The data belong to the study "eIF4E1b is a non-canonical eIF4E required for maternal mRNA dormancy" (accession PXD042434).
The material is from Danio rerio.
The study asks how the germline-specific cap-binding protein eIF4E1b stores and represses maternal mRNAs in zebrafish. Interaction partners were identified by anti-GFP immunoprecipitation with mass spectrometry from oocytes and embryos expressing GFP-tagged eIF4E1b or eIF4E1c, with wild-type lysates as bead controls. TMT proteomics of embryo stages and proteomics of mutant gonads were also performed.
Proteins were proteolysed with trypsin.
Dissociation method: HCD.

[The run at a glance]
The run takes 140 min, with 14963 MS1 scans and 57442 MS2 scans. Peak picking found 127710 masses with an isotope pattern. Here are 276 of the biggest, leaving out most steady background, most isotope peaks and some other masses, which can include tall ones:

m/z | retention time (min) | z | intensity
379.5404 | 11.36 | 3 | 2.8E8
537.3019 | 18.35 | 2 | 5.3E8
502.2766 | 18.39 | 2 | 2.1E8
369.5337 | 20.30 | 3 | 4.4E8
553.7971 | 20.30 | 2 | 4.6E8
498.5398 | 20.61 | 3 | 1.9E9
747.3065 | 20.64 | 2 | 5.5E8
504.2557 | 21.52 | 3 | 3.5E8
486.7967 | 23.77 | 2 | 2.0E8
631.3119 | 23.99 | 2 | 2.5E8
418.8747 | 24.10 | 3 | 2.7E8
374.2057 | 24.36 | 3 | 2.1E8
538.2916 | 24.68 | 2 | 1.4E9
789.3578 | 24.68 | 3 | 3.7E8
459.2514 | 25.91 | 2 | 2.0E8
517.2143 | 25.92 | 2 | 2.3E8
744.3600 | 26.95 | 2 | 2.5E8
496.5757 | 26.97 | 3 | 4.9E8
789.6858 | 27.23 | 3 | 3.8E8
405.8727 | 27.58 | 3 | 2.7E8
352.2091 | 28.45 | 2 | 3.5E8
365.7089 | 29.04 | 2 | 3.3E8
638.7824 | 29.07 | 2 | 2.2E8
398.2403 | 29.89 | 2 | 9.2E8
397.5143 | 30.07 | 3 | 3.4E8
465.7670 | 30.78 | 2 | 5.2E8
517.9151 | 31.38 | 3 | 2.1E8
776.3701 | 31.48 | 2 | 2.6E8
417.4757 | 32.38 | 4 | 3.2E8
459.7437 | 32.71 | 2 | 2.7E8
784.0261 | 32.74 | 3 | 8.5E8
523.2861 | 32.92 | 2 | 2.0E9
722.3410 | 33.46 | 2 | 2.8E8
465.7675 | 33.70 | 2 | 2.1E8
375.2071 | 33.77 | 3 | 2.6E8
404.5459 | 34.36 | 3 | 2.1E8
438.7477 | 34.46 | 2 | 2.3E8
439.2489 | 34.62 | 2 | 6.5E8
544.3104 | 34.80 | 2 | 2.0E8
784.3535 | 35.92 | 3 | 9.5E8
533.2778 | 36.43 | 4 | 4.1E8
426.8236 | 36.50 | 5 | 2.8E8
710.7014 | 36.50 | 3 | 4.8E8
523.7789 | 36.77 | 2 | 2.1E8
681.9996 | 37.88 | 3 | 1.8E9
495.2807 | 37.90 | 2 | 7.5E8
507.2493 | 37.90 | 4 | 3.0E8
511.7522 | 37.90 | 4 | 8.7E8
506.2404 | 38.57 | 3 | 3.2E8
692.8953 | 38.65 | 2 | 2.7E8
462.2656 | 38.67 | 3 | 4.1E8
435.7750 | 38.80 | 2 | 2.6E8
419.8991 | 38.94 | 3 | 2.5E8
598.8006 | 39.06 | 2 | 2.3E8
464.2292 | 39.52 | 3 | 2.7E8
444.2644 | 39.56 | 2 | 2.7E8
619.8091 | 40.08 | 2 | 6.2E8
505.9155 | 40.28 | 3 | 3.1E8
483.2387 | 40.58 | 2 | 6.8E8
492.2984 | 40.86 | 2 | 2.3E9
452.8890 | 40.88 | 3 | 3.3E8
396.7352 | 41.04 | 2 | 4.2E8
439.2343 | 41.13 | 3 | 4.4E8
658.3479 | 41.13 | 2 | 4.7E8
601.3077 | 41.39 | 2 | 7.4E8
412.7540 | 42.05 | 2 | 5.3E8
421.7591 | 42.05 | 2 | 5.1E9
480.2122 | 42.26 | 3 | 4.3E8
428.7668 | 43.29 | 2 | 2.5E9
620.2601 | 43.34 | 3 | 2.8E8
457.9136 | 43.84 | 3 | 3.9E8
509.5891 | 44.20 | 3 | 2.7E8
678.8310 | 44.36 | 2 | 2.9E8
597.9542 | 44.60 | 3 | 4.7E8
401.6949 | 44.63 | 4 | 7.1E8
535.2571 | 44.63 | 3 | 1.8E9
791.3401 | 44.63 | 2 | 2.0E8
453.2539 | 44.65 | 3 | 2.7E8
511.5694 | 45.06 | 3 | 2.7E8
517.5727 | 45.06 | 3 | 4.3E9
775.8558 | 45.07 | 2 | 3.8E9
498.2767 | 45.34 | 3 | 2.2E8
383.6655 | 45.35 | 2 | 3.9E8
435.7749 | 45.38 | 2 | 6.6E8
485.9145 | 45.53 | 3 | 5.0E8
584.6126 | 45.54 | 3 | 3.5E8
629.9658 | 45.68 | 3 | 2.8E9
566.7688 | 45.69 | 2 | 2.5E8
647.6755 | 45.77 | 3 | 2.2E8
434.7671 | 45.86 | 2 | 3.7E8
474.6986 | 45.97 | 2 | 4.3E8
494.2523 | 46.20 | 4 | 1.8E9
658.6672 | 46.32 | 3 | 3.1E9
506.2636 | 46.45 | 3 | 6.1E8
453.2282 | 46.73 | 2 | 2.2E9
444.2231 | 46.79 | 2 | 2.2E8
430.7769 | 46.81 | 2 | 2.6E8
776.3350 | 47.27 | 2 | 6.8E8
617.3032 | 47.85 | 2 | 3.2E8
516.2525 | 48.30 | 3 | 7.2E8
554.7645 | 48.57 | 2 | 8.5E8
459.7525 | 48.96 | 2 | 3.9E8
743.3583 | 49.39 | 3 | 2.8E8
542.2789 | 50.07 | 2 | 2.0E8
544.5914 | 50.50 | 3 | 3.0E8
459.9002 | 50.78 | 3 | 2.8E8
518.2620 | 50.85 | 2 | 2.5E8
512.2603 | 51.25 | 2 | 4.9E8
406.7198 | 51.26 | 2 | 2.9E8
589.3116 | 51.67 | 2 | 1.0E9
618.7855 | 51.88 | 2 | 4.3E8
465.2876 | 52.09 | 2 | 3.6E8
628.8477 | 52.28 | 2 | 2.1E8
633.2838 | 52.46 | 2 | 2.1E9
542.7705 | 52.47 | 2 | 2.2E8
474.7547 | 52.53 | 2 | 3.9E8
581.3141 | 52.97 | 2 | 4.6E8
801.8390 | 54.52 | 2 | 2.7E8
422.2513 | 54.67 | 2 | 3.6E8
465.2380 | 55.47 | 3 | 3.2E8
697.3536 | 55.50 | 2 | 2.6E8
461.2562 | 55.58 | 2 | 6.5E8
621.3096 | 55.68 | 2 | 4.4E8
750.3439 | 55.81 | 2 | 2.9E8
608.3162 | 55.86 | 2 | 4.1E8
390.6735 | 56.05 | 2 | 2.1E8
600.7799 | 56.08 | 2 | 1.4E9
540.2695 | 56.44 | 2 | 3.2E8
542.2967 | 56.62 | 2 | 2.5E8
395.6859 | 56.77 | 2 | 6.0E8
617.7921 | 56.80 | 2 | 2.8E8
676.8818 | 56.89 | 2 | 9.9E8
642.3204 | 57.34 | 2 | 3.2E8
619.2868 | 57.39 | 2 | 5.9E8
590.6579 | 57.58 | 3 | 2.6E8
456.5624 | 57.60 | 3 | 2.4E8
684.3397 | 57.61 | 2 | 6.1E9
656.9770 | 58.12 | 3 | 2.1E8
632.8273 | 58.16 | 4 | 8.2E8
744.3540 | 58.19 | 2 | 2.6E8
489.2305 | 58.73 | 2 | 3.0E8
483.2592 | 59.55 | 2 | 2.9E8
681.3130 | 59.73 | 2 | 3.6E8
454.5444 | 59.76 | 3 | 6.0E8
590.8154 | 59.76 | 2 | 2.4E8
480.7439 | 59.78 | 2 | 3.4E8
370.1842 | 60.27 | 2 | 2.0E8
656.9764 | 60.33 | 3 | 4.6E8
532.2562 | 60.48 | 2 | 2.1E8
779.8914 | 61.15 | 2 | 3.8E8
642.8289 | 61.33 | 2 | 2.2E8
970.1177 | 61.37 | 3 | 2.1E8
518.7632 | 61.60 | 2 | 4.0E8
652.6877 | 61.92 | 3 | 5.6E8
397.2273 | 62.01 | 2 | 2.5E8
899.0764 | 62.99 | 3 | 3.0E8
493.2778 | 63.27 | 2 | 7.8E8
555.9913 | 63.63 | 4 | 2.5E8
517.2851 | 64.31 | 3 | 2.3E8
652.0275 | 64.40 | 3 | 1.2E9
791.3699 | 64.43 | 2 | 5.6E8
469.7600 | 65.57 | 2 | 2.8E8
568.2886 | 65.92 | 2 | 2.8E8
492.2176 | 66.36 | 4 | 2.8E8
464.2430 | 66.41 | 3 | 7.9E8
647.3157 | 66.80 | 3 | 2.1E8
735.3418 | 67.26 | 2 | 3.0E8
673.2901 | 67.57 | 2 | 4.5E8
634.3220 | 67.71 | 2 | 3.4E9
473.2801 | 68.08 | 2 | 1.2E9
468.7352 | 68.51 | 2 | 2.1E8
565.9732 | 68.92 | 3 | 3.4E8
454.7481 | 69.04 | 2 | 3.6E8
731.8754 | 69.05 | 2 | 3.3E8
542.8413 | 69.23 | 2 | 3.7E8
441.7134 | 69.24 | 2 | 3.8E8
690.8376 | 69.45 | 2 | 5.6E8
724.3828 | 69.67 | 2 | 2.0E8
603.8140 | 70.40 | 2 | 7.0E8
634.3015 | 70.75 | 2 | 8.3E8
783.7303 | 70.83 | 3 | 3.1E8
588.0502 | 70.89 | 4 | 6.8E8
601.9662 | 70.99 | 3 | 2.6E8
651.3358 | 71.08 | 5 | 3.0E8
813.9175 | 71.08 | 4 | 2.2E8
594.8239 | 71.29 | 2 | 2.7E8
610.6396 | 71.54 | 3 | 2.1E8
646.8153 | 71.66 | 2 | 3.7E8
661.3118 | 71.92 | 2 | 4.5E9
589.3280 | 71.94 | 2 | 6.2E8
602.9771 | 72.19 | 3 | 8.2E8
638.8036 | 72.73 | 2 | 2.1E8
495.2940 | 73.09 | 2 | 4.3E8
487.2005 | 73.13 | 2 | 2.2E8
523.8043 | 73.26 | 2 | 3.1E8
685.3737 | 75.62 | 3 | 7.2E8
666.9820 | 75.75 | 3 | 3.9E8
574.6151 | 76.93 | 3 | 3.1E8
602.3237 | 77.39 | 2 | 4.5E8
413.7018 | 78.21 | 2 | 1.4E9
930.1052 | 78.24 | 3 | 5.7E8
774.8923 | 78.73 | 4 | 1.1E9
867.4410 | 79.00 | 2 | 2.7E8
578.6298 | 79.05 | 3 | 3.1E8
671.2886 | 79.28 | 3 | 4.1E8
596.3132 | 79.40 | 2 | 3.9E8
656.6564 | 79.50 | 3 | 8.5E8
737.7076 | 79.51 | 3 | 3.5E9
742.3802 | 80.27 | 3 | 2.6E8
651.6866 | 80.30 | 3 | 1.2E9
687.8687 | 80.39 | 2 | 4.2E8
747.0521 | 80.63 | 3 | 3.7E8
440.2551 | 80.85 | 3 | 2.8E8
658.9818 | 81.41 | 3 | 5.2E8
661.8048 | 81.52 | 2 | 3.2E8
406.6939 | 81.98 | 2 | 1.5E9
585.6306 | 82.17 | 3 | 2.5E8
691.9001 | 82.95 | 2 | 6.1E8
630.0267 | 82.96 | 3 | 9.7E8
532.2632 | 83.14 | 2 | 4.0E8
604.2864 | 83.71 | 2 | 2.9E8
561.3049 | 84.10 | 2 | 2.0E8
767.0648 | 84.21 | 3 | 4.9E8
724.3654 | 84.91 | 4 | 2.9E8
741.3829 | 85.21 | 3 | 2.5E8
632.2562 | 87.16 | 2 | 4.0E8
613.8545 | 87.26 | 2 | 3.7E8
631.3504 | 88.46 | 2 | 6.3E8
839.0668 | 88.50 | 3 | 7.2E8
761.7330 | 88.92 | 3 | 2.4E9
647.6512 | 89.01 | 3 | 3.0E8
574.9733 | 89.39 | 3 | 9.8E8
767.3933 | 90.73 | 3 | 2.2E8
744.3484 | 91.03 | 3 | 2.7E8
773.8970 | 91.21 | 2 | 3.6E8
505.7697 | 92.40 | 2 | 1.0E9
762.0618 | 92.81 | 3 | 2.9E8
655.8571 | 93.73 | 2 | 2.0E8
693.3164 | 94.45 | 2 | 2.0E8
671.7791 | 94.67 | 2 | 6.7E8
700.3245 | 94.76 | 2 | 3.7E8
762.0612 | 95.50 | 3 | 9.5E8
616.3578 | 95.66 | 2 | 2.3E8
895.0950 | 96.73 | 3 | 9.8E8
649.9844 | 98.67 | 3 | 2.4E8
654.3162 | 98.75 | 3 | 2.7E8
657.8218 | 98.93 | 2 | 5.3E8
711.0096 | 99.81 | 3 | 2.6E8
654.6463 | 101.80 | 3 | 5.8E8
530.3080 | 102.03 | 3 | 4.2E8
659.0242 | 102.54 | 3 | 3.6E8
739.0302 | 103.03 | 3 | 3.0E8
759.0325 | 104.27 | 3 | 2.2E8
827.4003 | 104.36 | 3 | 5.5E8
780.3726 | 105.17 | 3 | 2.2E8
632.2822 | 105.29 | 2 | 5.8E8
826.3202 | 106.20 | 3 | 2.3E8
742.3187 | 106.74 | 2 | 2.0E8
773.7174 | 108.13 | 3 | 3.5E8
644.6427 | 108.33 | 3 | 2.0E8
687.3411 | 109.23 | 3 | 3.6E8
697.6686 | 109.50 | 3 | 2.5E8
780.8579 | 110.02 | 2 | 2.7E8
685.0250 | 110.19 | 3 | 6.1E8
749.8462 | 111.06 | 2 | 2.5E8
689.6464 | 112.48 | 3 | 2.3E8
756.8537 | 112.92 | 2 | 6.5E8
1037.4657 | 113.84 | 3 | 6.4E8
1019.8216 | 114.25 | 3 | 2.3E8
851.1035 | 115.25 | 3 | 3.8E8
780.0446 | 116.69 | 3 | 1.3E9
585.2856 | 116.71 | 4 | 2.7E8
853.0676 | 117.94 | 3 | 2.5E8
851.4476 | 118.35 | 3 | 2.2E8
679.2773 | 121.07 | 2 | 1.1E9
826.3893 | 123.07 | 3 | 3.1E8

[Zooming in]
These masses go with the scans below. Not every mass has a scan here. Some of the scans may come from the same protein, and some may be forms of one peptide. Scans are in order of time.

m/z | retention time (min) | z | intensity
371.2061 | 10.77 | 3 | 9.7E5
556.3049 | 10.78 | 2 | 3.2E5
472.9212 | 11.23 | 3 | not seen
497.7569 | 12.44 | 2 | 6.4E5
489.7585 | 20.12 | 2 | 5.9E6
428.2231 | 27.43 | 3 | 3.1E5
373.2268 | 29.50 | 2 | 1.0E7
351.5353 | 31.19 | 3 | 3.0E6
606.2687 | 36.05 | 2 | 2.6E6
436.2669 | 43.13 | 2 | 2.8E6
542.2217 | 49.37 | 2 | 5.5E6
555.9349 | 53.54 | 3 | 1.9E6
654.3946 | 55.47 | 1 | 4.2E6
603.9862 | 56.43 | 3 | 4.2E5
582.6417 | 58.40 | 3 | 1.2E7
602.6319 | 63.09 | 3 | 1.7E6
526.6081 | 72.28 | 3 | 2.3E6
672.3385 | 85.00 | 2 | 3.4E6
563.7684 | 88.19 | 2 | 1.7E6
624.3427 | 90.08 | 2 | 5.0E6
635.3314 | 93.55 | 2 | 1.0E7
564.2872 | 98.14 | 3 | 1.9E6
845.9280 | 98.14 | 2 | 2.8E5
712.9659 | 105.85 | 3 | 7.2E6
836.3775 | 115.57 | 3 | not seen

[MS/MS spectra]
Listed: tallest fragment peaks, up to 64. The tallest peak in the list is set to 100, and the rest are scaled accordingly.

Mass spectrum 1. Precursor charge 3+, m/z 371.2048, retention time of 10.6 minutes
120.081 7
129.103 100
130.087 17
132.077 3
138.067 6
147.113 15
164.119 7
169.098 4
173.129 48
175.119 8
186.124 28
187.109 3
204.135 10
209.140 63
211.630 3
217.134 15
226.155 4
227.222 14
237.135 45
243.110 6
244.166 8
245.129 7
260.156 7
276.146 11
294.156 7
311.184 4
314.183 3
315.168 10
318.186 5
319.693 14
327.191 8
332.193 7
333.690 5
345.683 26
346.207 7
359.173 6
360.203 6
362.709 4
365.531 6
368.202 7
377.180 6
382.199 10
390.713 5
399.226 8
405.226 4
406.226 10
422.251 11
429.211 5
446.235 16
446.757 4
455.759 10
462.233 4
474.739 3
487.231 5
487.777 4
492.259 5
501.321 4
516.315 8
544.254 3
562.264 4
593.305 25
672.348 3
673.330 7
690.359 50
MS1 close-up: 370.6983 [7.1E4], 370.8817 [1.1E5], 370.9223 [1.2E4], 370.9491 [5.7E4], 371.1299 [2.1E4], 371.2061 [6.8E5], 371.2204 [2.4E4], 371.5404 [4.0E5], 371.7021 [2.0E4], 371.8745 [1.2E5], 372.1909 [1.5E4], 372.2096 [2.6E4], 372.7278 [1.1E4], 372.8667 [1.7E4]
Interpretation: HVGKPFNQGK, secure
Peak identities:
F immonium	120.081
y1-H2O	129.103
y1-NH3	130.087
y1	147.113
y2-H2O	186.124
y2-NH3	187.109
y2	204.135
a2	209.140
b4++	211.630
internal PF-CO	217.134
internal KP	226.155
b2	237.135
internal NQ	243.110
internal PF	245.129
b5++	260.156
b3-H2O	276.146
b3	294.156
y3-H2O	314.183
y3-NH3	315.168
y3	332.193
b6++	333.690
y6++	345.683
internal PFN	359.173
parent-NH3+++	365.531
b7-NH3++	382.199
b7++	390.713
b4-NH3	405.226
b4	422.251
y4-NH3	429.211
y4	446.235
b9-NH3++	474.739
internal PFNQ	487.231
y9++	487.777
internal PFNQG	544.254
y5	593.305
y6-NH3	673.330
y6	690.359

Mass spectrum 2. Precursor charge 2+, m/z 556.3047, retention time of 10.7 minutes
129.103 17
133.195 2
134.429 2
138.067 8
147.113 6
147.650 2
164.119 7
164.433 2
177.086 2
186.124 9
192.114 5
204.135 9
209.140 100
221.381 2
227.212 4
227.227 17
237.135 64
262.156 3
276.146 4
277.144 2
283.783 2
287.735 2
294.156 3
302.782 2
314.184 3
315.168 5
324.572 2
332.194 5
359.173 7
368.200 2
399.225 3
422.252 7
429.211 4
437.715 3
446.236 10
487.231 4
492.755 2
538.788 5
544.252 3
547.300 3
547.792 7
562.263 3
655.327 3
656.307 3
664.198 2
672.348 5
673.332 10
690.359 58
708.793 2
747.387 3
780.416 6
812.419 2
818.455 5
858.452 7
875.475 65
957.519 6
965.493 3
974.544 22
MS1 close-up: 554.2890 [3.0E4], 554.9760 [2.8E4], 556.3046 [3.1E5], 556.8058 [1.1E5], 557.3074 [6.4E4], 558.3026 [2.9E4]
Same neutral mass as scan 1, in a different charge state and at about the same time. The peaks in common include scan 1's b2, b3, b4, y1, y2, y3, y4 and y6.
Interpretation: HVGKPFNQGK, secure
Peak identities:
y1-H2O	129.103
y1	147.113
y2-H2O	186.124
y2	204.135
a2	209.140
b2	237.135
b3-H2O	276.146
b3	294.156
y3-H2O	314.184
y3-NH3	315.168
y3	332.194
internal PFN	359.173
b4	422.252
y4-NH3	429.211
y4	446.236
internal PFNQ	487.231
internal PFNQG	544.252
parent-H2O++	547.300
parent-NH3++	547.792
y6-NH3	673.332
y6	690.359
b7	780.416
y7	818.455
y8-NH3	858.452
y8	875.475
y9-NH3	957.519
b9	965.493
y9	974.544

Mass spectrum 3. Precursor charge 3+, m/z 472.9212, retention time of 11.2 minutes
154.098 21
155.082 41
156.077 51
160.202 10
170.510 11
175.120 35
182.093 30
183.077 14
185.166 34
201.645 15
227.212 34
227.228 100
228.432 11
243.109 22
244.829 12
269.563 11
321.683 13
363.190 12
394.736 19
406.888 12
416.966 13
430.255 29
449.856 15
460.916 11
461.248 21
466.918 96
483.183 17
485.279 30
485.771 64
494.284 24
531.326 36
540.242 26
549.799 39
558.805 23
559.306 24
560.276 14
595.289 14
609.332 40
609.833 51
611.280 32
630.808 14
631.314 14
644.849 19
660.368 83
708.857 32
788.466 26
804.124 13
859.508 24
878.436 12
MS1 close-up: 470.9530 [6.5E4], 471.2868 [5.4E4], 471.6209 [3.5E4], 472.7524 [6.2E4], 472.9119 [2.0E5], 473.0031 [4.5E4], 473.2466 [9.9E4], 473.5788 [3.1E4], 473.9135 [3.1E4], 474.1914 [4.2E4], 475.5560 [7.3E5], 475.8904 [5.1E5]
Interpretation: QATEQAKEEVKR, secure
Peak identities:
y1	175.120
b2-H2O	182.093
b2-NH3	183.077
y3++	201.645
y5-H2O++	321.683
y6++	394.736
y7++	430.255
parent-H2O+++	466.918
y8-H2O++	485.279
y8-NH3++	485.771
y8++	494.284
y4	531.326
b5-H2O	540.242
y9-H2O++	549.799
y9++	558.805
y9++ isotope	559.306
y10++	609.332
y10++ isotope	609.833
b6-H2O	611.280
y11++	644.849
y5	660.368
y6	788.466
y7	859.508

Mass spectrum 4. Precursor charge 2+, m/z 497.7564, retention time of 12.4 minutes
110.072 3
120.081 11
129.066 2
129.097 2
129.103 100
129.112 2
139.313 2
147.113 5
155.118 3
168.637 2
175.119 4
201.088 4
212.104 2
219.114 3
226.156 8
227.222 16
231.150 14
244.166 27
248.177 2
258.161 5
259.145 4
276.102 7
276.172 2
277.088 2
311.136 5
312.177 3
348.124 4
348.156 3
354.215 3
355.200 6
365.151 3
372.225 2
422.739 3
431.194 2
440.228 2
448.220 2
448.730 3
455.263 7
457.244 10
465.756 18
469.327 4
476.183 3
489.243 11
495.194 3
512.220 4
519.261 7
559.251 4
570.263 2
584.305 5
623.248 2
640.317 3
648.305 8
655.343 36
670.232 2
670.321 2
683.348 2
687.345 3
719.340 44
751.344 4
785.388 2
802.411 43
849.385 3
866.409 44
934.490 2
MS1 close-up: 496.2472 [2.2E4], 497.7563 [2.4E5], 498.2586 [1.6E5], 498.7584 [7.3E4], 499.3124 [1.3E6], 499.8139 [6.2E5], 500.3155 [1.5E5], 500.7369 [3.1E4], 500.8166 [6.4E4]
Interpretation: KFAEM(+15.99)QPK, secure
Peak identities:
F immonium	120.081
y1-H2O	129.103
y1	147.113
y2-H2O	226.156
y2	244.166
a2	248.177
b2-H2O	258.161
b2-NH3	259.145
b2	276.172
internal AEM(+15.99)	348.124
internal FAE	348.156
y3-H2O	354.215
y3-NH3	355.200
y3	372.225
y4-CH4SO	455.263
parent-CH4SO++	465.756
internal AEM(+15.99)Q	476.183
parent-NH3++	489.243
internal FAEM(+15.99)	495.194
y4	519.261
y5-CH4SO	584.305
y5	648.305
y6-CH4SO	655.343
b6-CH4SO	687.345
y6	719.340
b6	751.344
y7-CH4SO	802.411
y7-NH3	849.385
y7	866.409

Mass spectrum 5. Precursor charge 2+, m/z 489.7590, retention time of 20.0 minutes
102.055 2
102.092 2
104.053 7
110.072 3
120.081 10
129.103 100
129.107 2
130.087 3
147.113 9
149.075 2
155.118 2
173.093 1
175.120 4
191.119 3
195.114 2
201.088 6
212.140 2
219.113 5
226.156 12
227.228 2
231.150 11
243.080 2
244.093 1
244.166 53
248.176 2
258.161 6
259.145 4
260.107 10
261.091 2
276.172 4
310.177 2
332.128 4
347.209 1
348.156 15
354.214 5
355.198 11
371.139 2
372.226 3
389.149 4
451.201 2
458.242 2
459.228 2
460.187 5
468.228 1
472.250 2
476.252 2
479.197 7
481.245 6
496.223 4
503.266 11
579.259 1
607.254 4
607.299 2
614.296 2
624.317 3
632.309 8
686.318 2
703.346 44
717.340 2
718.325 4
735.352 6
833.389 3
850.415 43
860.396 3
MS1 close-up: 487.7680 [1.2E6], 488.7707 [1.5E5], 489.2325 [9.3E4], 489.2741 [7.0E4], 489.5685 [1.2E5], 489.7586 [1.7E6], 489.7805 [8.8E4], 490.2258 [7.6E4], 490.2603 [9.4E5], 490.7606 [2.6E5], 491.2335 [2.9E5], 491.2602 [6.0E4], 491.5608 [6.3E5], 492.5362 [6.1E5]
Against scan 4, the neutral mass is about 15.99 Da lighter. The peaks in common include scan 4's b2, y1, y2 and y3. Shifted by that mass: that scan's b6 to 735.352, y4 to 503.266, y5 to 632.309, y6 to 703.346, y7 to 850.415.
Interpretation: KFAEMQPK, secure
Peak identities:
E immonium	102.055
M immonium	104.053
F immonium	120.081
y1-H2O	129.103
y1-NH3	130.087
y1	147.113
internal AE-CO	173.093
internal FA-CO	191.119
internal AE	201.088
internal FA	219.113
y2-H2O	226.156
internal EM-H2O	243.080
y2	244.166
a2	248.176
b2-H2O	258.161
b2-NH3	259.145
internal MQ	260.107
internal EM	261.091
b2	276.172
internal AEM	332.128
b3	347.209
internal FAE	348.156
y3-H2O	354.214
y3-NH3	355.198
internal EMQ-H2O	371.139
y3	372.226
internal EMQ	389.149
b4-H2O	458.242
b4-NH3	459.228
internal AEMQ	460.187
b4	476.252
internal FAEM	479.197
parent-NH3++	481.245
y4	503.266
b5	607.299
y5-H2O	614.296
y5	632.309
y6-NH3	686.318
y6	703.346
b6-H2O	717.340
b6-NH3	718.325
b6	735.352
y7-NH3	833.389
y7	850.415

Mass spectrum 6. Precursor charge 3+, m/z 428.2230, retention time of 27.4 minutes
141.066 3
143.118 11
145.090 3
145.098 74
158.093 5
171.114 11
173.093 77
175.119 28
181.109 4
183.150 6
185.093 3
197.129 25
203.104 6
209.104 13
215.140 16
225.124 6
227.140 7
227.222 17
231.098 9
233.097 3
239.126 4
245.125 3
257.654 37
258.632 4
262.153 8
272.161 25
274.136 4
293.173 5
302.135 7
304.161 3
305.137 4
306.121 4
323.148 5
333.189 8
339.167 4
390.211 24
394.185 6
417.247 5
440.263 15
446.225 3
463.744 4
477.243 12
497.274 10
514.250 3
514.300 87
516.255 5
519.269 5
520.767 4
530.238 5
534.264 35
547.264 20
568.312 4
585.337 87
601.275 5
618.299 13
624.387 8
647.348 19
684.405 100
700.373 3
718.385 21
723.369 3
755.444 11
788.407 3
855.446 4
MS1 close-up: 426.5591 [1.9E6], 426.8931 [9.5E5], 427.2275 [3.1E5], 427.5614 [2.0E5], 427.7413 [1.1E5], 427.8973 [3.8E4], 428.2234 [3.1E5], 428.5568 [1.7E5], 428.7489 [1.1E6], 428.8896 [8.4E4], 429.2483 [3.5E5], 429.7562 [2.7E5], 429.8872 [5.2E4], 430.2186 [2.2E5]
Interpretation: ELNAHALGSGASR, secure
Peak identities:
y1-NH3	158.093
y1	175.119
a2	215.140
b2-H2O	225.124
y5++	239.126
y2-NH3	245.125
y6-H2O++	258.632
y2	262.153
b5-H2O++	274.136
internal NAH	323.148
y3	333.189
b3-H2O	339.167
y4	390.211
internal NAHA	394.185
y10++	463.744
y5	477.243
y6-H2O	516.255
y11++	520.767
y6	534.264
b5-H2O	547.264
b6-H2O	618.299
y7	647.348
y8-H2O	700.373
y8	718.385
b8-H2O	788.407
y9	855.446
Likely also present: TAVAPIER (2+), giving b2 173.093, b3 272.161, y2 304.161, y3 417.247, y4 514.300, y5 585.337, y6 684.405, y7 755.444

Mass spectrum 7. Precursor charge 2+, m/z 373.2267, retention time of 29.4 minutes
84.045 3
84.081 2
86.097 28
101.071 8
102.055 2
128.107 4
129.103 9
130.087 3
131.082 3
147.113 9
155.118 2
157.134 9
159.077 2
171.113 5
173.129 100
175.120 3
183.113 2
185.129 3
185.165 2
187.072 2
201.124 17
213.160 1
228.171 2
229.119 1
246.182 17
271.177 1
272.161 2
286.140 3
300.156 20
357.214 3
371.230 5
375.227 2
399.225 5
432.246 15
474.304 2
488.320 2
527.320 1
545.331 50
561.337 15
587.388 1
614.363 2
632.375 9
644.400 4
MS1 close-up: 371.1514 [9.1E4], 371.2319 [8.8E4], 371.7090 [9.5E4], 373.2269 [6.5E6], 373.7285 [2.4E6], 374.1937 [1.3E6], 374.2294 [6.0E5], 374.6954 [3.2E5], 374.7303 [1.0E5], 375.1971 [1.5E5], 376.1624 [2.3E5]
Interpretation: TVLGEVK, secure
Peak identities:
E-H2O immonium	84.045
K-NH3 immonium	84.081
L/I immonium	86.097
E immonium	102.055
y1-H2O	129.103
y1-NH3	130.087
y1	147.113
internal GE-CO	159.077
internal LG	171.113
a2	173.129
b2-H2O	183.113
internal VL-CO	185.165
internal GE	187.072
b2	201.124
internal VL	213.160
y2-H2O	228.171
internal EV	229.119
y2	246.182
internal GEV	286.140
internal LGE	300.156
y3-H2O	357.214
b4	371.230
y3	375.227
internal VLGE	399.225
y4	432.246
y5-H2O	527.320
y5	545.331
y6	644.400

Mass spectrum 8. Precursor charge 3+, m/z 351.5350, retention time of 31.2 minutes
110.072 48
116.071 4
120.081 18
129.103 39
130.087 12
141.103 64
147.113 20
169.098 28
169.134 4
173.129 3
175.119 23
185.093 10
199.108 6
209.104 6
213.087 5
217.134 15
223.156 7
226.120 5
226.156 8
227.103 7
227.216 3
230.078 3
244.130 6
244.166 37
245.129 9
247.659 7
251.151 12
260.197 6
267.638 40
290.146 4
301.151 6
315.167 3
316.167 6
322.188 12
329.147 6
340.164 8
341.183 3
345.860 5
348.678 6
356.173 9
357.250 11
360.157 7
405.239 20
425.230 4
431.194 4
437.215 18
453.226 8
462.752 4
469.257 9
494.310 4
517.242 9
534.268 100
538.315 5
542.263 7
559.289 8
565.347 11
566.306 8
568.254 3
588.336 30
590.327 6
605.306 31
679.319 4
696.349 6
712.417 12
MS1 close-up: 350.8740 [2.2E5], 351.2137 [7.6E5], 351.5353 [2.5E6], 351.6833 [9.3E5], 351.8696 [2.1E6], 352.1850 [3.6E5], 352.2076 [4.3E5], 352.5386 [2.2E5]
Interpretation: KDPFAHLPK, secure
Peak identities:
H immonium	110.072
F immonium	120.081
y1-H2O	129.103
y1-NH3	130.087
y1	147.113
b2-H2O	226.120
y2-H2O	226.156
b2-NH3	227.103
b2	244.130
y2	244.166
y4++	247.659
internal PFA	316.167
internal AHL	322.188
b6-NH3++	340.164
b3	341.183
parent-NH3+++	345.860
b6++	348.678
internal FAH	356.173
y3	357.250
internal DPF	360.157
y7++	405.239
internal DPFA	431.194
internal PFAH	453.226
y8++	462.752
internal FAHL	469.257
y4	494.310
b5-NH3	542.263
b5	559.289
y5	565.347
b6-NH3	679.319
b6	696.349
y6	712.417

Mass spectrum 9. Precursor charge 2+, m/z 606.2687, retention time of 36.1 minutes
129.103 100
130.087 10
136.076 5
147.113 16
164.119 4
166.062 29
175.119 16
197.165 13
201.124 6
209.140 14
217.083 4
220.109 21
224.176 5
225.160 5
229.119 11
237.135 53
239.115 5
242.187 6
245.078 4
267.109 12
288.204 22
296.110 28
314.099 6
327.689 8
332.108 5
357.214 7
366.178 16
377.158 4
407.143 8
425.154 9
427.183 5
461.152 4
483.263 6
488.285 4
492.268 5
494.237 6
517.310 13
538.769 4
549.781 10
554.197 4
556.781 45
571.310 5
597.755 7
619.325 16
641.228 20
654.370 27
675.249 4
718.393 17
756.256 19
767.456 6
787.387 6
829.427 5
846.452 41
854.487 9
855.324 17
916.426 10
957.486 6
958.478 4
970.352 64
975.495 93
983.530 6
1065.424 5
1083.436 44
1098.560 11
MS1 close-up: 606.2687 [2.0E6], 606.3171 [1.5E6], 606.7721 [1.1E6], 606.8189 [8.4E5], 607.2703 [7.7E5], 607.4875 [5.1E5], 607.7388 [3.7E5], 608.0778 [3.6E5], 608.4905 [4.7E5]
Interpretation: KLDVDSEEC[+45.9877]K, probable
Peak identities:
y1-H2O	129.103
y1-NH3	130.087
y1	147.113
b2-H2O	224.176
b2-NH3	225.160
b2	242.187
y2	296.110
internal DSE-H2O	314.099
internal DSE	332.108
b3	357.214
y3-H2O	407.143
y3	425.154
internal DSEE	461.152
y4	554.197
b5	571.310
parent-NH3++	597.755
y5	641.228
y6	756.256
b7	787.387
y7	855.324
b8	916.426
y8	970.352
b9	1065.424
y9	1083.436
Likely also present: VHEQVMAEIR (2+), giving y1 175.119, b2 237.135, y2 288.204, b3 366.178, y4 488.285, b4 494.237, y5 619.325, y6 718.393, y7 846.452, y8 975.495

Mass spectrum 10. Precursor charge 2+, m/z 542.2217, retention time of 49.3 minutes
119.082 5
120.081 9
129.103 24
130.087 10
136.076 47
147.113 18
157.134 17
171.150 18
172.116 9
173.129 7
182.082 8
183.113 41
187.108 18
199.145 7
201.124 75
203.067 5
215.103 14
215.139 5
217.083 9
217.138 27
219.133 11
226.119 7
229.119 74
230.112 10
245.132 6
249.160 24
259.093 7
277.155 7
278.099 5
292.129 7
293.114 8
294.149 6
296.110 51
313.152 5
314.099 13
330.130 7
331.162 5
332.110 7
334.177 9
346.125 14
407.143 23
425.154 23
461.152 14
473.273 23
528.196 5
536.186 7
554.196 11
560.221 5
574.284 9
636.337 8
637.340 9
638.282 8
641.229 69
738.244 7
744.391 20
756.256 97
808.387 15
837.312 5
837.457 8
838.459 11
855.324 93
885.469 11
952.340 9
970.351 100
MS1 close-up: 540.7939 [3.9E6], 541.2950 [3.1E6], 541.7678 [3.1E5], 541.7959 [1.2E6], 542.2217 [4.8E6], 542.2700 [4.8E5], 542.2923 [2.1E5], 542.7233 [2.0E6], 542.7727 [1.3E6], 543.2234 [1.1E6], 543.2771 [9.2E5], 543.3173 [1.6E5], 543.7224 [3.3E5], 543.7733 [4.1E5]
Against scan 9, the neutral mass is about 128.09 Da lighter. Shared peaks include scan 9's y1, y2, y3, y4, y5, y6, y7 and y8. Moved by the same mass: that scan's b3 to 229.119 (b2 here).
Interpretation: LDVDSEEC[+45.9877]K, probable
Peak identities:
y1-H2O	129.103
y1-NH3	130.087
y1	147.113
internal DV-CO	187.108
a2	201.124
internal DS	203.067
internal DV	215.103
internal SE	217.083
b2	229.119
internal EE	259.093
y2-H2O	278.099
y2	296.110
internal DSE-H2O	314.099
internal DVD	330.130
internal DSE	332.110
internal SEE	346.125
y3-H2O	407.143
y3	425.154
internal DSEE	461.152
y4-H2O	536.186
y4	554.196
y5	641.229
y6-H2O	738.244
y6	756.256
y7-H2O	837.312
y7	855.324
y8-H2O	952.340
y8	970.351

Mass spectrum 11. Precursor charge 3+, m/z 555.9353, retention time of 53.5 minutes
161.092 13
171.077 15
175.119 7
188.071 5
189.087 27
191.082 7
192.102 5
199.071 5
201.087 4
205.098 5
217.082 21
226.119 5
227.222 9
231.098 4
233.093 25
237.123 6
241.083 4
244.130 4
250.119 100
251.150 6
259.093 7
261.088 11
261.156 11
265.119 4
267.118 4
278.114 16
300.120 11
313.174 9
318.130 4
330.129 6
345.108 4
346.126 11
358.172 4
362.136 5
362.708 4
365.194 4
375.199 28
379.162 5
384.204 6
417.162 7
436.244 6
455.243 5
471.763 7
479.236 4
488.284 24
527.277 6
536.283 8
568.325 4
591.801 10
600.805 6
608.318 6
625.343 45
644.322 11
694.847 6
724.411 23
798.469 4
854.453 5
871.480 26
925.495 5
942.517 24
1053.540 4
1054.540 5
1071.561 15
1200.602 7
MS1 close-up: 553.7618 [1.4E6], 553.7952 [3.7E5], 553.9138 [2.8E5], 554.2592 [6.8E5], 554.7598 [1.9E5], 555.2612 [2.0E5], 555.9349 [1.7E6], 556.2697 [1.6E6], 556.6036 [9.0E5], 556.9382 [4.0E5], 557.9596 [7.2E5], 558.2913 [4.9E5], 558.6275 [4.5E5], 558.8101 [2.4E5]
Interpretation: NYTSEEAFVHINNK, secure
Peak identities:
internal TS-CO	161.092
internal TS-H2O	171.077
internal TS	189.087
internal SE-H2O	199.071
internal EA	201.087
internal SE	217.082
internal EE-CO	231.098
internal YT-CO	237.123
internal EE-H2O	241.083
y2-NH3	244.130
a2	250.119
internal HI	251.150
internal EE	259.093
b2-NH3	261.088
y2	261.156
internal YT	265.119
b2	278.114
internal TSE-H2O	300.120
y5++	313.174
internal TSE	318.130
internal EEA	330.129
internal SEE	346.126
y3-NH3	358.172
b3-NH3	362.136
y6++	362.708
internal HIN	365.194
y3	375.199
b3	379.162
internal FVH	384.204
internal SEEA	417.162
y7++	436.244
internal AFVH	455.243
y8++	471.763
internal HINN	479.236
y4	488.284
y9-H2O++	527.277
y9++	536.283
y10-H2O++	591.801
y10++	600.805
y5-NH3	608.318
y5	625.343
y11++	644.322
y12++	694.847
y6	724.411
y7-NH3	854.453
y7	871.480
y8-NH3	925.495
y8	942.517
y9-H2O	1053.540
y9-NH3	1054.540
y9	1071.561
y10	1200.602

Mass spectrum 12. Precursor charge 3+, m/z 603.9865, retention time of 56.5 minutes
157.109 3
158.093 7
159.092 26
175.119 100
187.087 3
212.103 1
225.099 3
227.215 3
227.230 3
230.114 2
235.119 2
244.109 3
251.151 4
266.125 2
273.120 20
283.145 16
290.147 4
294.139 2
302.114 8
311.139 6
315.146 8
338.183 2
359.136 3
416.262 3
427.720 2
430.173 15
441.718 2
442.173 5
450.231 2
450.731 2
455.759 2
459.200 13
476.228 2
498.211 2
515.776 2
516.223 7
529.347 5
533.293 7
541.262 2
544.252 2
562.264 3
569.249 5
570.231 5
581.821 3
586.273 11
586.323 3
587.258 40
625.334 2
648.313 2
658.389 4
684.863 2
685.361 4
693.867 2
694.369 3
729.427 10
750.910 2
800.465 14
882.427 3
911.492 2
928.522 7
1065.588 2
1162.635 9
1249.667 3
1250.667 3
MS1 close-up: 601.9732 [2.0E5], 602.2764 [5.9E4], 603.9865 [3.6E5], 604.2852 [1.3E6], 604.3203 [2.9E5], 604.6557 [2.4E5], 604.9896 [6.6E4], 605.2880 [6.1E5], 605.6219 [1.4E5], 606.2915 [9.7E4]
Interpretation: YFLHSPHQAAEILQR, secure
Peak identities:
y1-H2O	157.109
y1-NH3	158.093
y1	175.119
internal HS	225.099
internal PH	235.119
internal LH	251.151
internal HQ	266.125
a2	283.145
b2	311.139
internal LHS	338.183
y3	416.262
b7++	441.718
y8-H2O++	455.759
y4	529.347
y9++	533.293
b9++	541.262
y10++	581.821
y11++	625.334
b5	648.313
y5	658.389
y12-H2O++	684.863
y12++	693.867
y12++ isotope	694.369
y6	729.427
y7	800.465
b7	882.427
y8-NH3	911.492
y8	928.522
y9	1065.588
y10	1162.635
y11	1249.667
y11 isotope	1250.667

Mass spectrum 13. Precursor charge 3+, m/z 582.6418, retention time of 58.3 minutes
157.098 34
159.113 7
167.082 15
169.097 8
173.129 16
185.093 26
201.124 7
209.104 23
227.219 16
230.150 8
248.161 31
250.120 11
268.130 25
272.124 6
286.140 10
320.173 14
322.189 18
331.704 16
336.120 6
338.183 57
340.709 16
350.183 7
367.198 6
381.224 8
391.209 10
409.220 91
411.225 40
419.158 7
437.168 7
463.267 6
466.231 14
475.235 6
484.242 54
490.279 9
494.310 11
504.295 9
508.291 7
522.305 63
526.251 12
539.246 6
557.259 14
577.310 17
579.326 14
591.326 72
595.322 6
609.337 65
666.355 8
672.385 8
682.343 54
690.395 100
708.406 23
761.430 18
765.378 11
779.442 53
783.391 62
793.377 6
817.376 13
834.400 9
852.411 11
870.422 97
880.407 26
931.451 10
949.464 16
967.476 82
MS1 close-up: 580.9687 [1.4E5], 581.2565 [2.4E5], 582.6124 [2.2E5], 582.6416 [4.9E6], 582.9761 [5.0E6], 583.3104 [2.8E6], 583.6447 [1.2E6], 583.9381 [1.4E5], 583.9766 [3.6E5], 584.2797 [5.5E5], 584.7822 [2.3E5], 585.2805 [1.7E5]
Interpretation: SIHALSVAPSTVGDYTK, secure
Peak identities:
internal VG	157.098
internal PS-H2O	167.082
internal AP	169.097
a2	173.129
internal PS	185.093
b2	201.124
internal HA	209.104
y2-H2O	230.150
y2	248.161
internal PST-H2O	268.130
internal VGD	272.124
internal PST	286.140
b3-H2O	320.173
internal IHA	322.189
internal GDY	336.120
b3	338.183
b8-H2O++	381.224
b4-H2O	391.209
b4	409.220
y3	411.225
internal GDYT	437.168
y9-H2O++	475.235
y9++	484.242
a5	494.310
b5-H2O	504.295
b5	522.305
y4	526.251
internal PSTVGD	557.259
b6-H2O	591.326
b6	609.337
y6	682.343
b7-H2O	690.395
b7	708.406
b8-H2O	761.430
y7-H2O	765.378
b8	779.442
y7	783.391
y8-H2O	852.411
y8	870.422
y9-H2O	949.464
y9	967.476

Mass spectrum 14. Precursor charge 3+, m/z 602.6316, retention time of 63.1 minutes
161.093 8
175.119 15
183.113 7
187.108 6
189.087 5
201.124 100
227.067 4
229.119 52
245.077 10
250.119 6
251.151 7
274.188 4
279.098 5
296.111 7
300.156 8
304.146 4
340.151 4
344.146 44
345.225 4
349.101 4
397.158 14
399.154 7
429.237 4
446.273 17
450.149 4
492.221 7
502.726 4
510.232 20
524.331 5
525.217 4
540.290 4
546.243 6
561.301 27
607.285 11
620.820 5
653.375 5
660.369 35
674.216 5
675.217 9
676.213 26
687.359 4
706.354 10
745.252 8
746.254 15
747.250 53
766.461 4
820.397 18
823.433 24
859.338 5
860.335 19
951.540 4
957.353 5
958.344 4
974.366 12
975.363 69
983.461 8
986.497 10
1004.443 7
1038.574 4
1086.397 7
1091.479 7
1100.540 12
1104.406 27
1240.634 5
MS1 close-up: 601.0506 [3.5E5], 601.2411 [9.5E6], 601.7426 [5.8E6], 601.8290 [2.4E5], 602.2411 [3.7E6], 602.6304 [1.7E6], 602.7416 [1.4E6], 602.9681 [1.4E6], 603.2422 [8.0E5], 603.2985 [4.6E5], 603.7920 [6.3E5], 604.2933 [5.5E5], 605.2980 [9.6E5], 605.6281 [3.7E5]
Interpretation: TSYDVSDSGQLEHIVR, probable
Peak identities:
a2	161.093
y1	175.119
b2	189.087
y2	274.188
y4	524.331
y11++	620.820
y5	653.375
y6	766.461
y8	951.540
y9	1038.574
y11	1240.634

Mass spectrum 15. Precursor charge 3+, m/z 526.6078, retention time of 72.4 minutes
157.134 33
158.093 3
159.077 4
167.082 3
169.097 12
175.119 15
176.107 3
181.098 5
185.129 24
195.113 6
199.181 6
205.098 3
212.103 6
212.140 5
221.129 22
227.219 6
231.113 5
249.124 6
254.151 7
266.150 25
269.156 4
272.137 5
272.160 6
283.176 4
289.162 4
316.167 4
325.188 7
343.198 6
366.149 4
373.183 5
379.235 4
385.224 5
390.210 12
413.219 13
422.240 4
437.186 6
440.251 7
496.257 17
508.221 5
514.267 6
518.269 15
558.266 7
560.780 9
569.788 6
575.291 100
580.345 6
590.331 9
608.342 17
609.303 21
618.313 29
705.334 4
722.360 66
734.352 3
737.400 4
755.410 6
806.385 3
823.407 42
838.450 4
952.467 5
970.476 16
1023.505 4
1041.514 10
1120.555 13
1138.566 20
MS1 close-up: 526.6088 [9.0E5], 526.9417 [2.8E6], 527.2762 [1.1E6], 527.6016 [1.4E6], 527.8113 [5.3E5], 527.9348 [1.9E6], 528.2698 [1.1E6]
Interpretation: IASAPPAFTFGQTNR, secure
Peak identities:
a2	157.134
y1-NH3	158.093
internal AS	159.077
internal AP	169.097
y1	175.119
b2	185.129
internal PP	195.113
internal FG	205.098
internal FT-CO	221.129
internal FT-H2O	231.113
internal FT	249.124
b3-H2O	254.151
internal APP	266.150
y2-NH3	272.137
b3	272.160
y2	289.162
internal PAF	316.167
b4-H2O	325.188
b4	343.198
y3-NH3	373.183
y3	390.210
internal PPAF	413.219
b5-H2O	422.240
b5	440.251
internal PPAFT	514.267
y4	518.269
y5-NH3	558.266
y10-H2O++	560.780
y10++	569.788
y5	575.291
a7	580.345
b7-H2O	590.331
b7	608.342
y11-H2O++	609.303
y11++	618.313
y6-NH3	705.334
y6	722.360
b8-H2O	737.400
b8	755.410
y7-NH3	806.385
y7	823.407
b9-H2O	838.450
y8-H2O	952.467
y8	970.476
y9-H2O	1023.505
y9	1041.514
y10-H2O	1120.555
y10	1138.566

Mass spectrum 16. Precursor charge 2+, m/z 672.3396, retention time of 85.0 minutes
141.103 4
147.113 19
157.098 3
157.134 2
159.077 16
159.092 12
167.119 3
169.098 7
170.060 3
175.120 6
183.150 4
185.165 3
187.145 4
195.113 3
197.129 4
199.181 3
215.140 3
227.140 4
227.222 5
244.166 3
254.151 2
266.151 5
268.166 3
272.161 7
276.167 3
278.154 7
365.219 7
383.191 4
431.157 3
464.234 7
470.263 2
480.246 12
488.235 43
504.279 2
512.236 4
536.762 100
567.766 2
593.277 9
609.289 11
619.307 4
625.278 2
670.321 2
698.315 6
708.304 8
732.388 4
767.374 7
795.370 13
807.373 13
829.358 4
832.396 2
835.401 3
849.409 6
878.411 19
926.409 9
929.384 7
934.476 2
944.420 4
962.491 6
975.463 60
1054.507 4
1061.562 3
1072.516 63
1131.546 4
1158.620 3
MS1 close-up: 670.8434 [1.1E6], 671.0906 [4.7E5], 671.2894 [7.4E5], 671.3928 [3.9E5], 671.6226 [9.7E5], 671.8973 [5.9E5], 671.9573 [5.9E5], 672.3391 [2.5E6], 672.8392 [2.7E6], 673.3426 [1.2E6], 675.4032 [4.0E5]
Interpretation: SAIPPAVDEWMK, secure
Peak identities:
internal PA-CO	141.103
y1	147.113
b2	159.077
W immonium	159.092
internal PP-CO	167.119
internal PA	169.098
internal PP	195.113
a3	244.166
b3-H2O	254.151
internal PPA	266.151
internal PAV	268.166
b3	272.161
y2	278.154
internal PPAV	365.219
internal PAVD	383.191
internal DEW	431.157
y3	464.234
internal PPAVD	480.246
y8++	488.235
internal PAVDE	512.236
y9++	536.762
y4	593.277
internal PPAVDE	609.289
internal PAVDEW	698.315
y5	708.304
y6	807.373
y7	878.411
y8	975.463
y9-H2O	1054.507
y9	1072.516

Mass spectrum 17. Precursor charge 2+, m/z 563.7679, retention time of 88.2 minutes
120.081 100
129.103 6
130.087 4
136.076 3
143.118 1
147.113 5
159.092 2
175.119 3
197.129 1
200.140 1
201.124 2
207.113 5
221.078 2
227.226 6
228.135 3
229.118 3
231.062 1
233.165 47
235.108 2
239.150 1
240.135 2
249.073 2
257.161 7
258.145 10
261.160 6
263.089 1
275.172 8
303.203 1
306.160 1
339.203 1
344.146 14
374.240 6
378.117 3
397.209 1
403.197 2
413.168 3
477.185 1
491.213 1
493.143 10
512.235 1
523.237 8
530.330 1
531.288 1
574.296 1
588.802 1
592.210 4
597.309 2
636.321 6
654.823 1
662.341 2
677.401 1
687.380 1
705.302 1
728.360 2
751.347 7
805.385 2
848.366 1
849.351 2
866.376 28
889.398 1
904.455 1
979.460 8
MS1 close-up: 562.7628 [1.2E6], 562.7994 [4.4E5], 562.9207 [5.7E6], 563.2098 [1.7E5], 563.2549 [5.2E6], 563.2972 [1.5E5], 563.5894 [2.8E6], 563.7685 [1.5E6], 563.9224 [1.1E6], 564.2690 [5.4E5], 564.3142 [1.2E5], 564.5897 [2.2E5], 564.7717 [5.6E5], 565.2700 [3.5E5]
Interpretation: FLDDLC[+45.9877]VQK, probable
Peak identities:
F immonium	120.081
y1-H2O	129.103
y1-NH3	130.087
y1	147.113
internal VQ-CO	200.140
internal LD-CO	201.124
internal C[+45.9877]V-CO	221.078
internal VQ	228.135
internal LD	229.118
internal DD	231.062
a2	233.165
internal C[+45.9877]V	249.073
y2-H2O	257.161
y2-NH3	258.145
b2	261.160
internal LC[+45.9877]	263.089
y2	275.172
internal LDD	344.146
y3	374.240
internal DLC[+45.9877]	378.117
internal DLC[+45.9877]V	477.185
b4	491.213
internal DDLC[+45.9877]	493.143
y4	523.237
y5	636.321
y6	751.347
y7-H2O	848.366
y7-NH3	849.351
y7	866.376
y8	979.460

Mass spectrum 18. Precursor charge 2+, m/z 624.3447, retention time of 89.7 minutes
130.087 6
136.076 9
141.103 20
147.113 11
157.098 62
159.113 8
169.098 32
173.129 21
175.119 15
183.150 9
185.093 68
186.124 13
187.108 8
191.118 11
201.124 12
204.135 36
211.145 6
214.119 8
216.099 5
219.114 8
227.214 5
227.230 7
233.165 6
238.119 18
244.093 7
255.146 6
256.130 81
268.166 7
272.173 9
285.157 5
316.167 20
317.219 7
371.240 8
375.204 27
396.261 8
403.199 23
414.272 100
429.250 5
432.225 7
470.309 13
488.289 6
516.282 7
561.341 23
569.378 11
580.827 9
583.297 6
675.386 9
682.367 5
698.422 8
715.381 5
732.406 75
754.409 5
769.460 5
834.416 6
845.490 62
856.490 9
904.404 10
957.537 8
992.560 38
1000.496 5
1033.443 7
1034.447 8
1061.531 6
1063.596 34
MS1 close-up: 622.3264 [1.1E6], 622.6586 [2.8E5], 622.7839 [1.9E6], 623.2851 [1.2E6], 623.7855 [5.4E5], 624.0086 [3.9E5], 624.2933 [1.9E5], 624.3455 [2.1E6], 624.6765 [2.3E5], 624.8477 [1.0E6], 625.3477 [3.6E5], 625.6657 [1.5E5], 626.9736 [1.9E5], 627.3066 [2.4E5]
Interpretation: SPAFLGNFPLGK, secure
Peak identities:
y1-NH3	130.087
internal PA-CO	141.103
y1	147.113
a2	157.098
internal PA	169.098
internal PL-CO	183.150
b2	185.093
y2-H2O	186.124
y2-NH3	187.108
internal AF-CO	191.118
y2	204.135
internal PL	211.145
internal AF	219.114
b3-H2O	238.119
b3	256.130
internal PLG	268.166
internal LGN	285.157
internal PAF	316.167
y3	317.219
a4	375.204
y4-H2O	396.261
b4	403.199
y4	414.272
internal PAFL	429.250
internal FLGN	432.225
a5	488.289
b5	516.282
y5	561.341
y11++	580.827
y6	675.386
y7-NH3	715.381
y7	732.406
b8	834.416
y8	845.490
y9	992.560
y10	1063.596

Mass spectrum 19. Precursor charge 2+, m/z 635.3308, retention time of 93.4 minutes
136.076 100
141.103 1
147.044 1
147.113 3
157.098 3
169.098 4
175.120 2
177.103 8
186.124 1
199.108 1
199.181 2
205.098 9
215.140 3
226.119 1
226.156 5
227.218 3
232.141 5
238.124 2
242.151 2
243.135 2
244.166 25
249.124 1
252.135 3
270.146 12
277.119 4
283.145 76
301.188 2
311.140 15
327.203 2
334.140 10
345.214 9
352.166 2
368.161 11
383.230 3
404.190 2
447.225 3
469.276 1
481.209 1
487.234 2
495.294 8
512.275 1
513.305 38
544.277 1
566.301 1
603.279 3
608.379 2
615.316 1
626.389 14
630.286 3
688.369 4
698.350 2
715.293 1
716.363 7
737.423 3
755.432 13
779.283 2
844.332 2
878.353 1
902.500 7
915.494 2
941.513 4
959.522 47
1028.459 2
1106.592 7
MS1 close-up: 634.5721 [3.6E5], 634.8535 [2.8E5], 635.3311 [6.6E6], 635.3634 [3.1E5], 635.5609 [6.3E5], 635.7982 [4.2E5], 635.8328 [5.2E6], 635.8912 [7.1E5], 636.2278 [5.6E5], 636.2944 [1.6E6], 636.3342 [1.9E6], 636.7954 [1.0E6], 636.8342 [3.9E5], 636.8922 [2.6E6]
Interpretation: YFGFELPATPK, secure
Peak identities:
Y immonium	136.076
internal PA-CO	141.103
y1	147.113
internal PA	169.098
internal FG-CO	177.103
internal TP	199.108
internal FG	205.098
internal EL-CO	215.140
y2-H2O	226.156
internal EL	243.135
y2	244.166
internal FE-CO	249.124
internal PAT-H2O	252.135
internal PAT	270.146
internal FE	277.119
a2	283.145
b2	311.140
y3-H2O	327.203
internal GFE	334.140
y3	345.214
internal FGF	352.166
b3	368.161
internal LPAT	383.230
internal GFEL	447.225
internal FGFE	481.209
y5-H2O	495.294
y5	513.305
y6-H2O	608.379
y6	626.389
y7-H2O	737.423
y7	755.432
y8	902.500
y9-H2O	941.513
y9	959.522
y10	1106.592

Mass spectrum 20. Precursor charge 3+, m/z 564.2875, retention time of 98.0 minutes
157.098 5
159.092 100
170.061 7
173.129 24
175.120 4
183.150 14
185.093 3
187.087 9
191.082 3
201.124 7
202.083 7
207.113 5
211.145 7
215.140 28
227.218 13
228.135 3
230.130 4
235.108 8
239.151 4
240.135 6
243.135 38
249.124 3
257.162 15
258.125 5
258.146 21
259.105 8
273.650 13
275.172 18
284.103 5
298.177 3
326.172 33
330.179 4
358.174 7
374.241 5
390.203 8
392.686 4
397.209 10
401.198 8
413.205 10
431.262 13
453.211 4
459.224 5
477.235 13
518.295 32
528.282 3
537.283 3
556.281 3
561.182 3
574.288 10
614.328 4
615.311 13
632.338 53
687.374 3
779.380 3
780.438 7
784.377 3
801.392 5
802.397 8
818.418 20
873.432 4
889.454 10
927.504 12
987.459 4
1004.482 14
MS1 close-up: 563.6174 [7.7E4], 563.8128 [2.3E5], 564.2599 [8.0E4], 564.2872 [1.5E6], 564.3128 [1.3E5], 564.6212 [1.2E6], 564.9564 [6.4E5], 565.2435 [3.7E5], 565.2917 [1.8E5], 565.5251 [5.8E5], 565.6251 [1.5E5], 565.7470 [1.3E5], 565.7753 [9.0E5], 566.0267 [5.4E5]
Interpretation: IEFSPLDAWNSGVQK, secure
Peak identities:
internal GV	157.098
W immonium	159.092
internal PL-CO	183.150
internal SP	185.093
internal NS	202.083
internal FS-CO	207.113
internal PL	211.145
a2	215.140
internal VQ	228.135
internal AW-CO	230.130
internal FS	235.108
b2	243.135
y2-H2O	257.162
internal AW	258.125
y2-NH3	258.146
internal NSG	259.105
y2	275.172
internal SPL	298.177
internal PLD	326.172
internal NSGV	358.174
y3	374.241
b3	390.203
internal PLDA	397.209
y7-NH3++	401.198
internal SPLD	413.205
y4	431.262
b4-H2O	459.224
b4	477.235
y5	518.295
b5-H2O	556.281
b5	574.288
y6-H2O	614.328
y6-NH3	615.311
y6	632.338
b6	687.374
y7-NH3	801.392
b7	802.397
y7	818.418
b8	873.432
y8	889.454
y9-NH3	987.459
y9	1004.482

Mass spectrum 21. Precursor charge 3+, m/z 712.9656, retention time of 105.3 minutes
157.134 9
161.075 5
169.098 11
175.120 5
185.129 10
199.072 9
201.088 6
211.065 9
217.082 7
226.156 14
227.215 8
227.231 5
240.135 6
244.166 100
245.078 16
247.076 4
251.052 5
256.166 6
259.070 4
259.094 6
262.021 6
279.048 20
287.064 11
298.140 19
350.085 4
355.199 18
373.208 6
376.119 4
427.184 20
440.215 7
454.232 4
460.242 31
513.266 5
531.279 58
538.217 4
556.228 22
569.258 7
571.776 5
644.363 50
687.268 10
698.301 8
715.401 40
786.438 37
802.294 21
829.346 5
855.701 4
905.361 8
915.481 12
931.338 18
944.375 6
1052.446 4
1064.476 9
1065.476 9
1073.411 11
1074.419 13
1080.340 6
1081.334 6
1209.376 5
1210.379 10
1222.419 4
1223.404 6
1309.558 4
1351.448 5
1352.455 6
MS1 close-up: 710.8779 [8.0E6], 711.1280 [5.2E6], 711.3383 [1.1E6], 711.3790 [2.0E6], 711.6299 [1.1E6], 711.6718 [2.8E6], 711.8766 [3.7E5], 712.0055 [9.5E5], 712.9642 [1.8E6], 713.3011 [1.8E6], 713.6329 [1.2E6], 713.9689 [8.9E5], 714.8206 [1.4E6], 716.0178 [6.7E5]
Interpretation: AAPAEEEMDEC[+45.9877]EAALASEPK, probable
Peak identities:
internal AL-CO	157.134
internal AP	169.098
internal AL	185.129
internal SE-H2O	199.072
internal AE	201.088
internal SE	217.082
y2-H2O	226.156
b3	240.135
y2	244.166
internal DE	245.078
internal MD	247.076
internal EC[+45.9877]-CO	251.052
internal AAL	256.166
internal EE	259.094
internal EC[+45.9877]	279.048
internal PAE	298.140
internal C[+45.9877]EA	350.085
y3-H2O	355.199
y3	373.208
internal EMD	376.119
internal PAEE	427.184
b5	440.215
y4	460.242
y5-H2O	513.266
y5	531.279
internal PAEEE	556.228
b6	569.258
y6	644.363
internal PAEEEM	687.268
b7	698.301
y7	715.401
y8	786.438
b8	829.346
y9	915.481
b9	944.375
y10	1064.476
y10 isotope	1065.476
b10	1073.411
b10 isotope	1074.419
b11	1222.419
b12	1351.448
b12 isotope	1352.455

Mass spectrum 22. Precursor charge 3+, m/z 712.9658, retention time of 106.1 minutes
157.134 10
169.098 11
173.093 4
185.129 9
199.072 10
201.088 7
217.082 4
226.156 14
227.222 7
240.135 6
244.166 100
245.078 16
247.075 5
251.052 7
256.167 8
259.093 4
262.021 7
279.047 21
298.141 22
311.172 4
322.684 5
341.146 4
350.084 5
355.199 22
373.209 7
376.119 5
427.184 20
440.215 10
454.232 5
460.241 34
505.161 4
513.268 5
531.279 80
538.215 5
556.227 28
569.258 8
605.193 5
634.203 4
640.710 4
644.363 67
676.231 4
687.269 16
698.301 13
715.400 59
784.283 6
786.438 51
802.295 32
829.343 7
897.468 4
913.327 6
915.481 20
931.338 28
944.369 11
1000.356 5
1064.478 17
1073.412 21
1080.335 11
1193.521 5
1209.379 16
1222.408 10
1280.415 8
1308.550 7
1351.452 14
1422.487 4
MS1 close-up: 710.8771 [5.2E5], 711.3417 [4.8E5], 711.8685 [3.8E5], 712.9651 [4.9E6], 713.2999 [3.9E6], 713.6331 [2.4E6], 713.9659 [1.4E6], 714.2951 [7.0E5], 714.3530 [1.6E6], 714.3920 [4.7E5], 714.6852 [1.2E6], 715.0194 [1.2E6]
Same precursor as scan 21. Recurring here: scan 21's y3, y4, y5, y6, y7, y8, y9 and y10.
Interpretation: AAPAEEEMDEC[+45.9877]EAALASEPK, probable
Peak identities:
internal AL-CO	157.134
internal AP	169.098
internal AE-CO	173.093
internal AL	185.129
internal SE-H2O	199.072
internal AE	201.088
internal SE	217.082
y2-H2O	226.156
b3	240.135
y2	244.166
internal DE	245.078
internal MD	247.075
internal EC[+45.9877]-CO	251.052
internal AAL	256.167
internal EE	259.093
internal EC[+45.9877]	279.047
internal PAE	298.141
b4	311.172
y6++	322.684
internal C[+45.9877]EA	350.084
y3-H2O	355.199
y3	373.209
internal EMD	376.119
internal PAEE	427.184
b5	440.215
y4	460.241
internal EEMD	505.161
y5-H2O	513.268
y5	531.279
internal PAEEE	556.227
b6	569.258
y6	644.363
internal PAEEEM	687.269
b7	698.301
y7	715.400
y8	786.438
b8	829.343
y9-H2O	897.468
y9	915.481
b9	944.369
y10	1064.478
b10	1073.412
y11	1193.521
b11	1222.408
y12	1308.550
b12	1351.452
b13	1422.487

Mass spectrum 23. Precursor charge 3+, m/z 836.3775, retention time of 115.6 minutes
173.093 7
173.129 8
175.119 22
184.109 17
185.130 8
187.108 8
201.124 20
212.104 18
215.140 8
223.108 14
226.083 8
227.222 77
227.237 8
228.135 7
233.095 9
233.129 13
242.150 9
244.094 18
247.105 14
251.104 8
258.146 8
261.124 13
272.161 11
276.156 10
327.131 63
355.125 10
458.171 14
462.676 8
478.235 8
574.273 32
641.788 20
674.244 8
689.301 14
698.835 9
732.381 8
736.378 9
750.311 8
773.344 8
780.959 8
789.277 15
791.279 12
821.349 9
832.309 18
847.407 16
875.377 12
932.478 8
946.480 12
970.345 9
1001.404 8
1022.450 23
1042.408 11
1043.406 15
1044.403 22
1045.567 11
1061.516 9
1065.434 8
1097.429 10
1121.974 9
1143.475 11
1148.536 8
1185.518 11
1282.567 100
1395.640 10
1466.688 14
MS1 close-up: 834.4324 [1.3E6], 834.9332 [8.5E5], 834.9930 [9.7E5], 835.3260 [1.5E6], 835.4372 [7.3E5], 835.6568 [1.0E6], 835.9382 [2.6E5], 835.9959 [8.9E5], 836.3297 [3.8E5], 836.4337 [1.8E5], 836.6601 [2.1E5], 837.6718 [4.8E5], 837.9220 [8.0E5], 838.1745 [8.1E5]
Interpretation: YSNEDTMTVALPYFWDHFDR, probable
Peak identities:
y1	175.119
a2	223.108
b2-H2O	233.095
b2	251.104
internal TVA	272.161
y4	574.273
y9++	641.788
y5	689.301
y6	875.377
y7	1022.450
y8	1185.518
y9	1282.567
y10	1395.640
y11	1466.688

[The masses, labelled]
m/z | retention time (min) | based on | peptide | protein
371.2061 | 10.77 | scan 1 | HVGKPFNQGK | eef1g
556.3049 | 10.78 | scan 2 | HVGKPFNQGK | eef1g
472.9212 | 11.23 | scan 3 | QATEQAKEEVKR | eef1g
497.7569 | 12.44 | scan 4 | KFAEM(+15.99)QPK | eef1g
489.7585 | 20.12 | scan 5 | KFAEMQPK | eef1g
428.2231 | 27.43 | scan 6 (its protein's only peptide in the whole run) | ELNAHALGSGASR | scamp3 (rests on one peptide)
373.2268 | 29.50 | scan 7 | TVLGEVK | eef1g
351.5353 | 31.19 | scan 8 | KDPFAHLPK | eef1g
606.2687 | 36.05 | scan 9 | KLDVDSEEC[+45.9877]K | eef1g
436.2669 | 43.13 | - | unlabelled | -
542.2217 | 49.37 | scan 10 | LDVDSEEC[+45.9877]K | eef1g
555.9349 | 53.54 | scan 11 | NYTSEEAFVHINNK | kars1
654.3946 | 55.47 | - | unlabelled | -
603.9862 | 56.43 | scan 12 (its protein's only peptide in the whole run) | YFLHSPHQAAEILQR | hyi (rests on one peptide)
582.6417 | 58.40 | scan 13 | SIHALSVAPSTVGDYTK | micos13
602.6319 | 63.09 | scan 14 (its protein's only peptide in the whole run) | TSYDVSDSGQLEHIVR | pfkpb (rests on one peptide)
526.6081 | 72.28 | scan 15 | IASAPPAFTFGQTNR | eef1g
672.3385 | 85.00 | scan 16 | SAIPPAVDEWMK | micos13
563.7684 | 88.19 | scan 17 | FLDDLC[+45.9877]VQK | kars1
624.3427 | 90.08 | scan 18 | SPAFLGNFPLGK | eef1g
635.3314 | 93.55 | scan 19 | YFGFELPATPK | micos13
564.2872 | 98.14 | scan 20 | IEFSPLDAWNSGVQK | micos13
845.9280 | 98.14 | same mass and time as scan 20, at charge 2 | IEFSPLDAWNSGVQK | micos13
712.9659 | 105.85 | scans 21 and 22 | AAPAEEEMDEC[+45.9877]EAALASEPK | eef1g
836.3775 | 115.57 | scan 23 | YSNEDTMTVALPYFWDHFDR | eef1g

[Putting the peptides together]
- Scans 1, 2, 3, 4, 5, 7, 8, 9, 10, 15, 18, 21, 22 and 23: 11 peptides of Elongation factor 1-gamma (eef1g, Q6PE25). These scans cover residues 31-57, 126-137, 202-208, 220-227, 261-280, 282-290, 302-321, 406-415 and 430-439 of its 442 residues.
- Scans 11 and 17: 2 peptides of Lysine--tRNA ligase isoform X1 (kars1, A0AC58FXH6). These scans cover residues 175-188 and 435-443 of its 602 residues.
- Scans 13, 16, 19 and 20: 4 peptides of MICOS complex subunit MIC13 (micos13, Q1LUK1). These scans cover residues 46-100 of its 111 residues.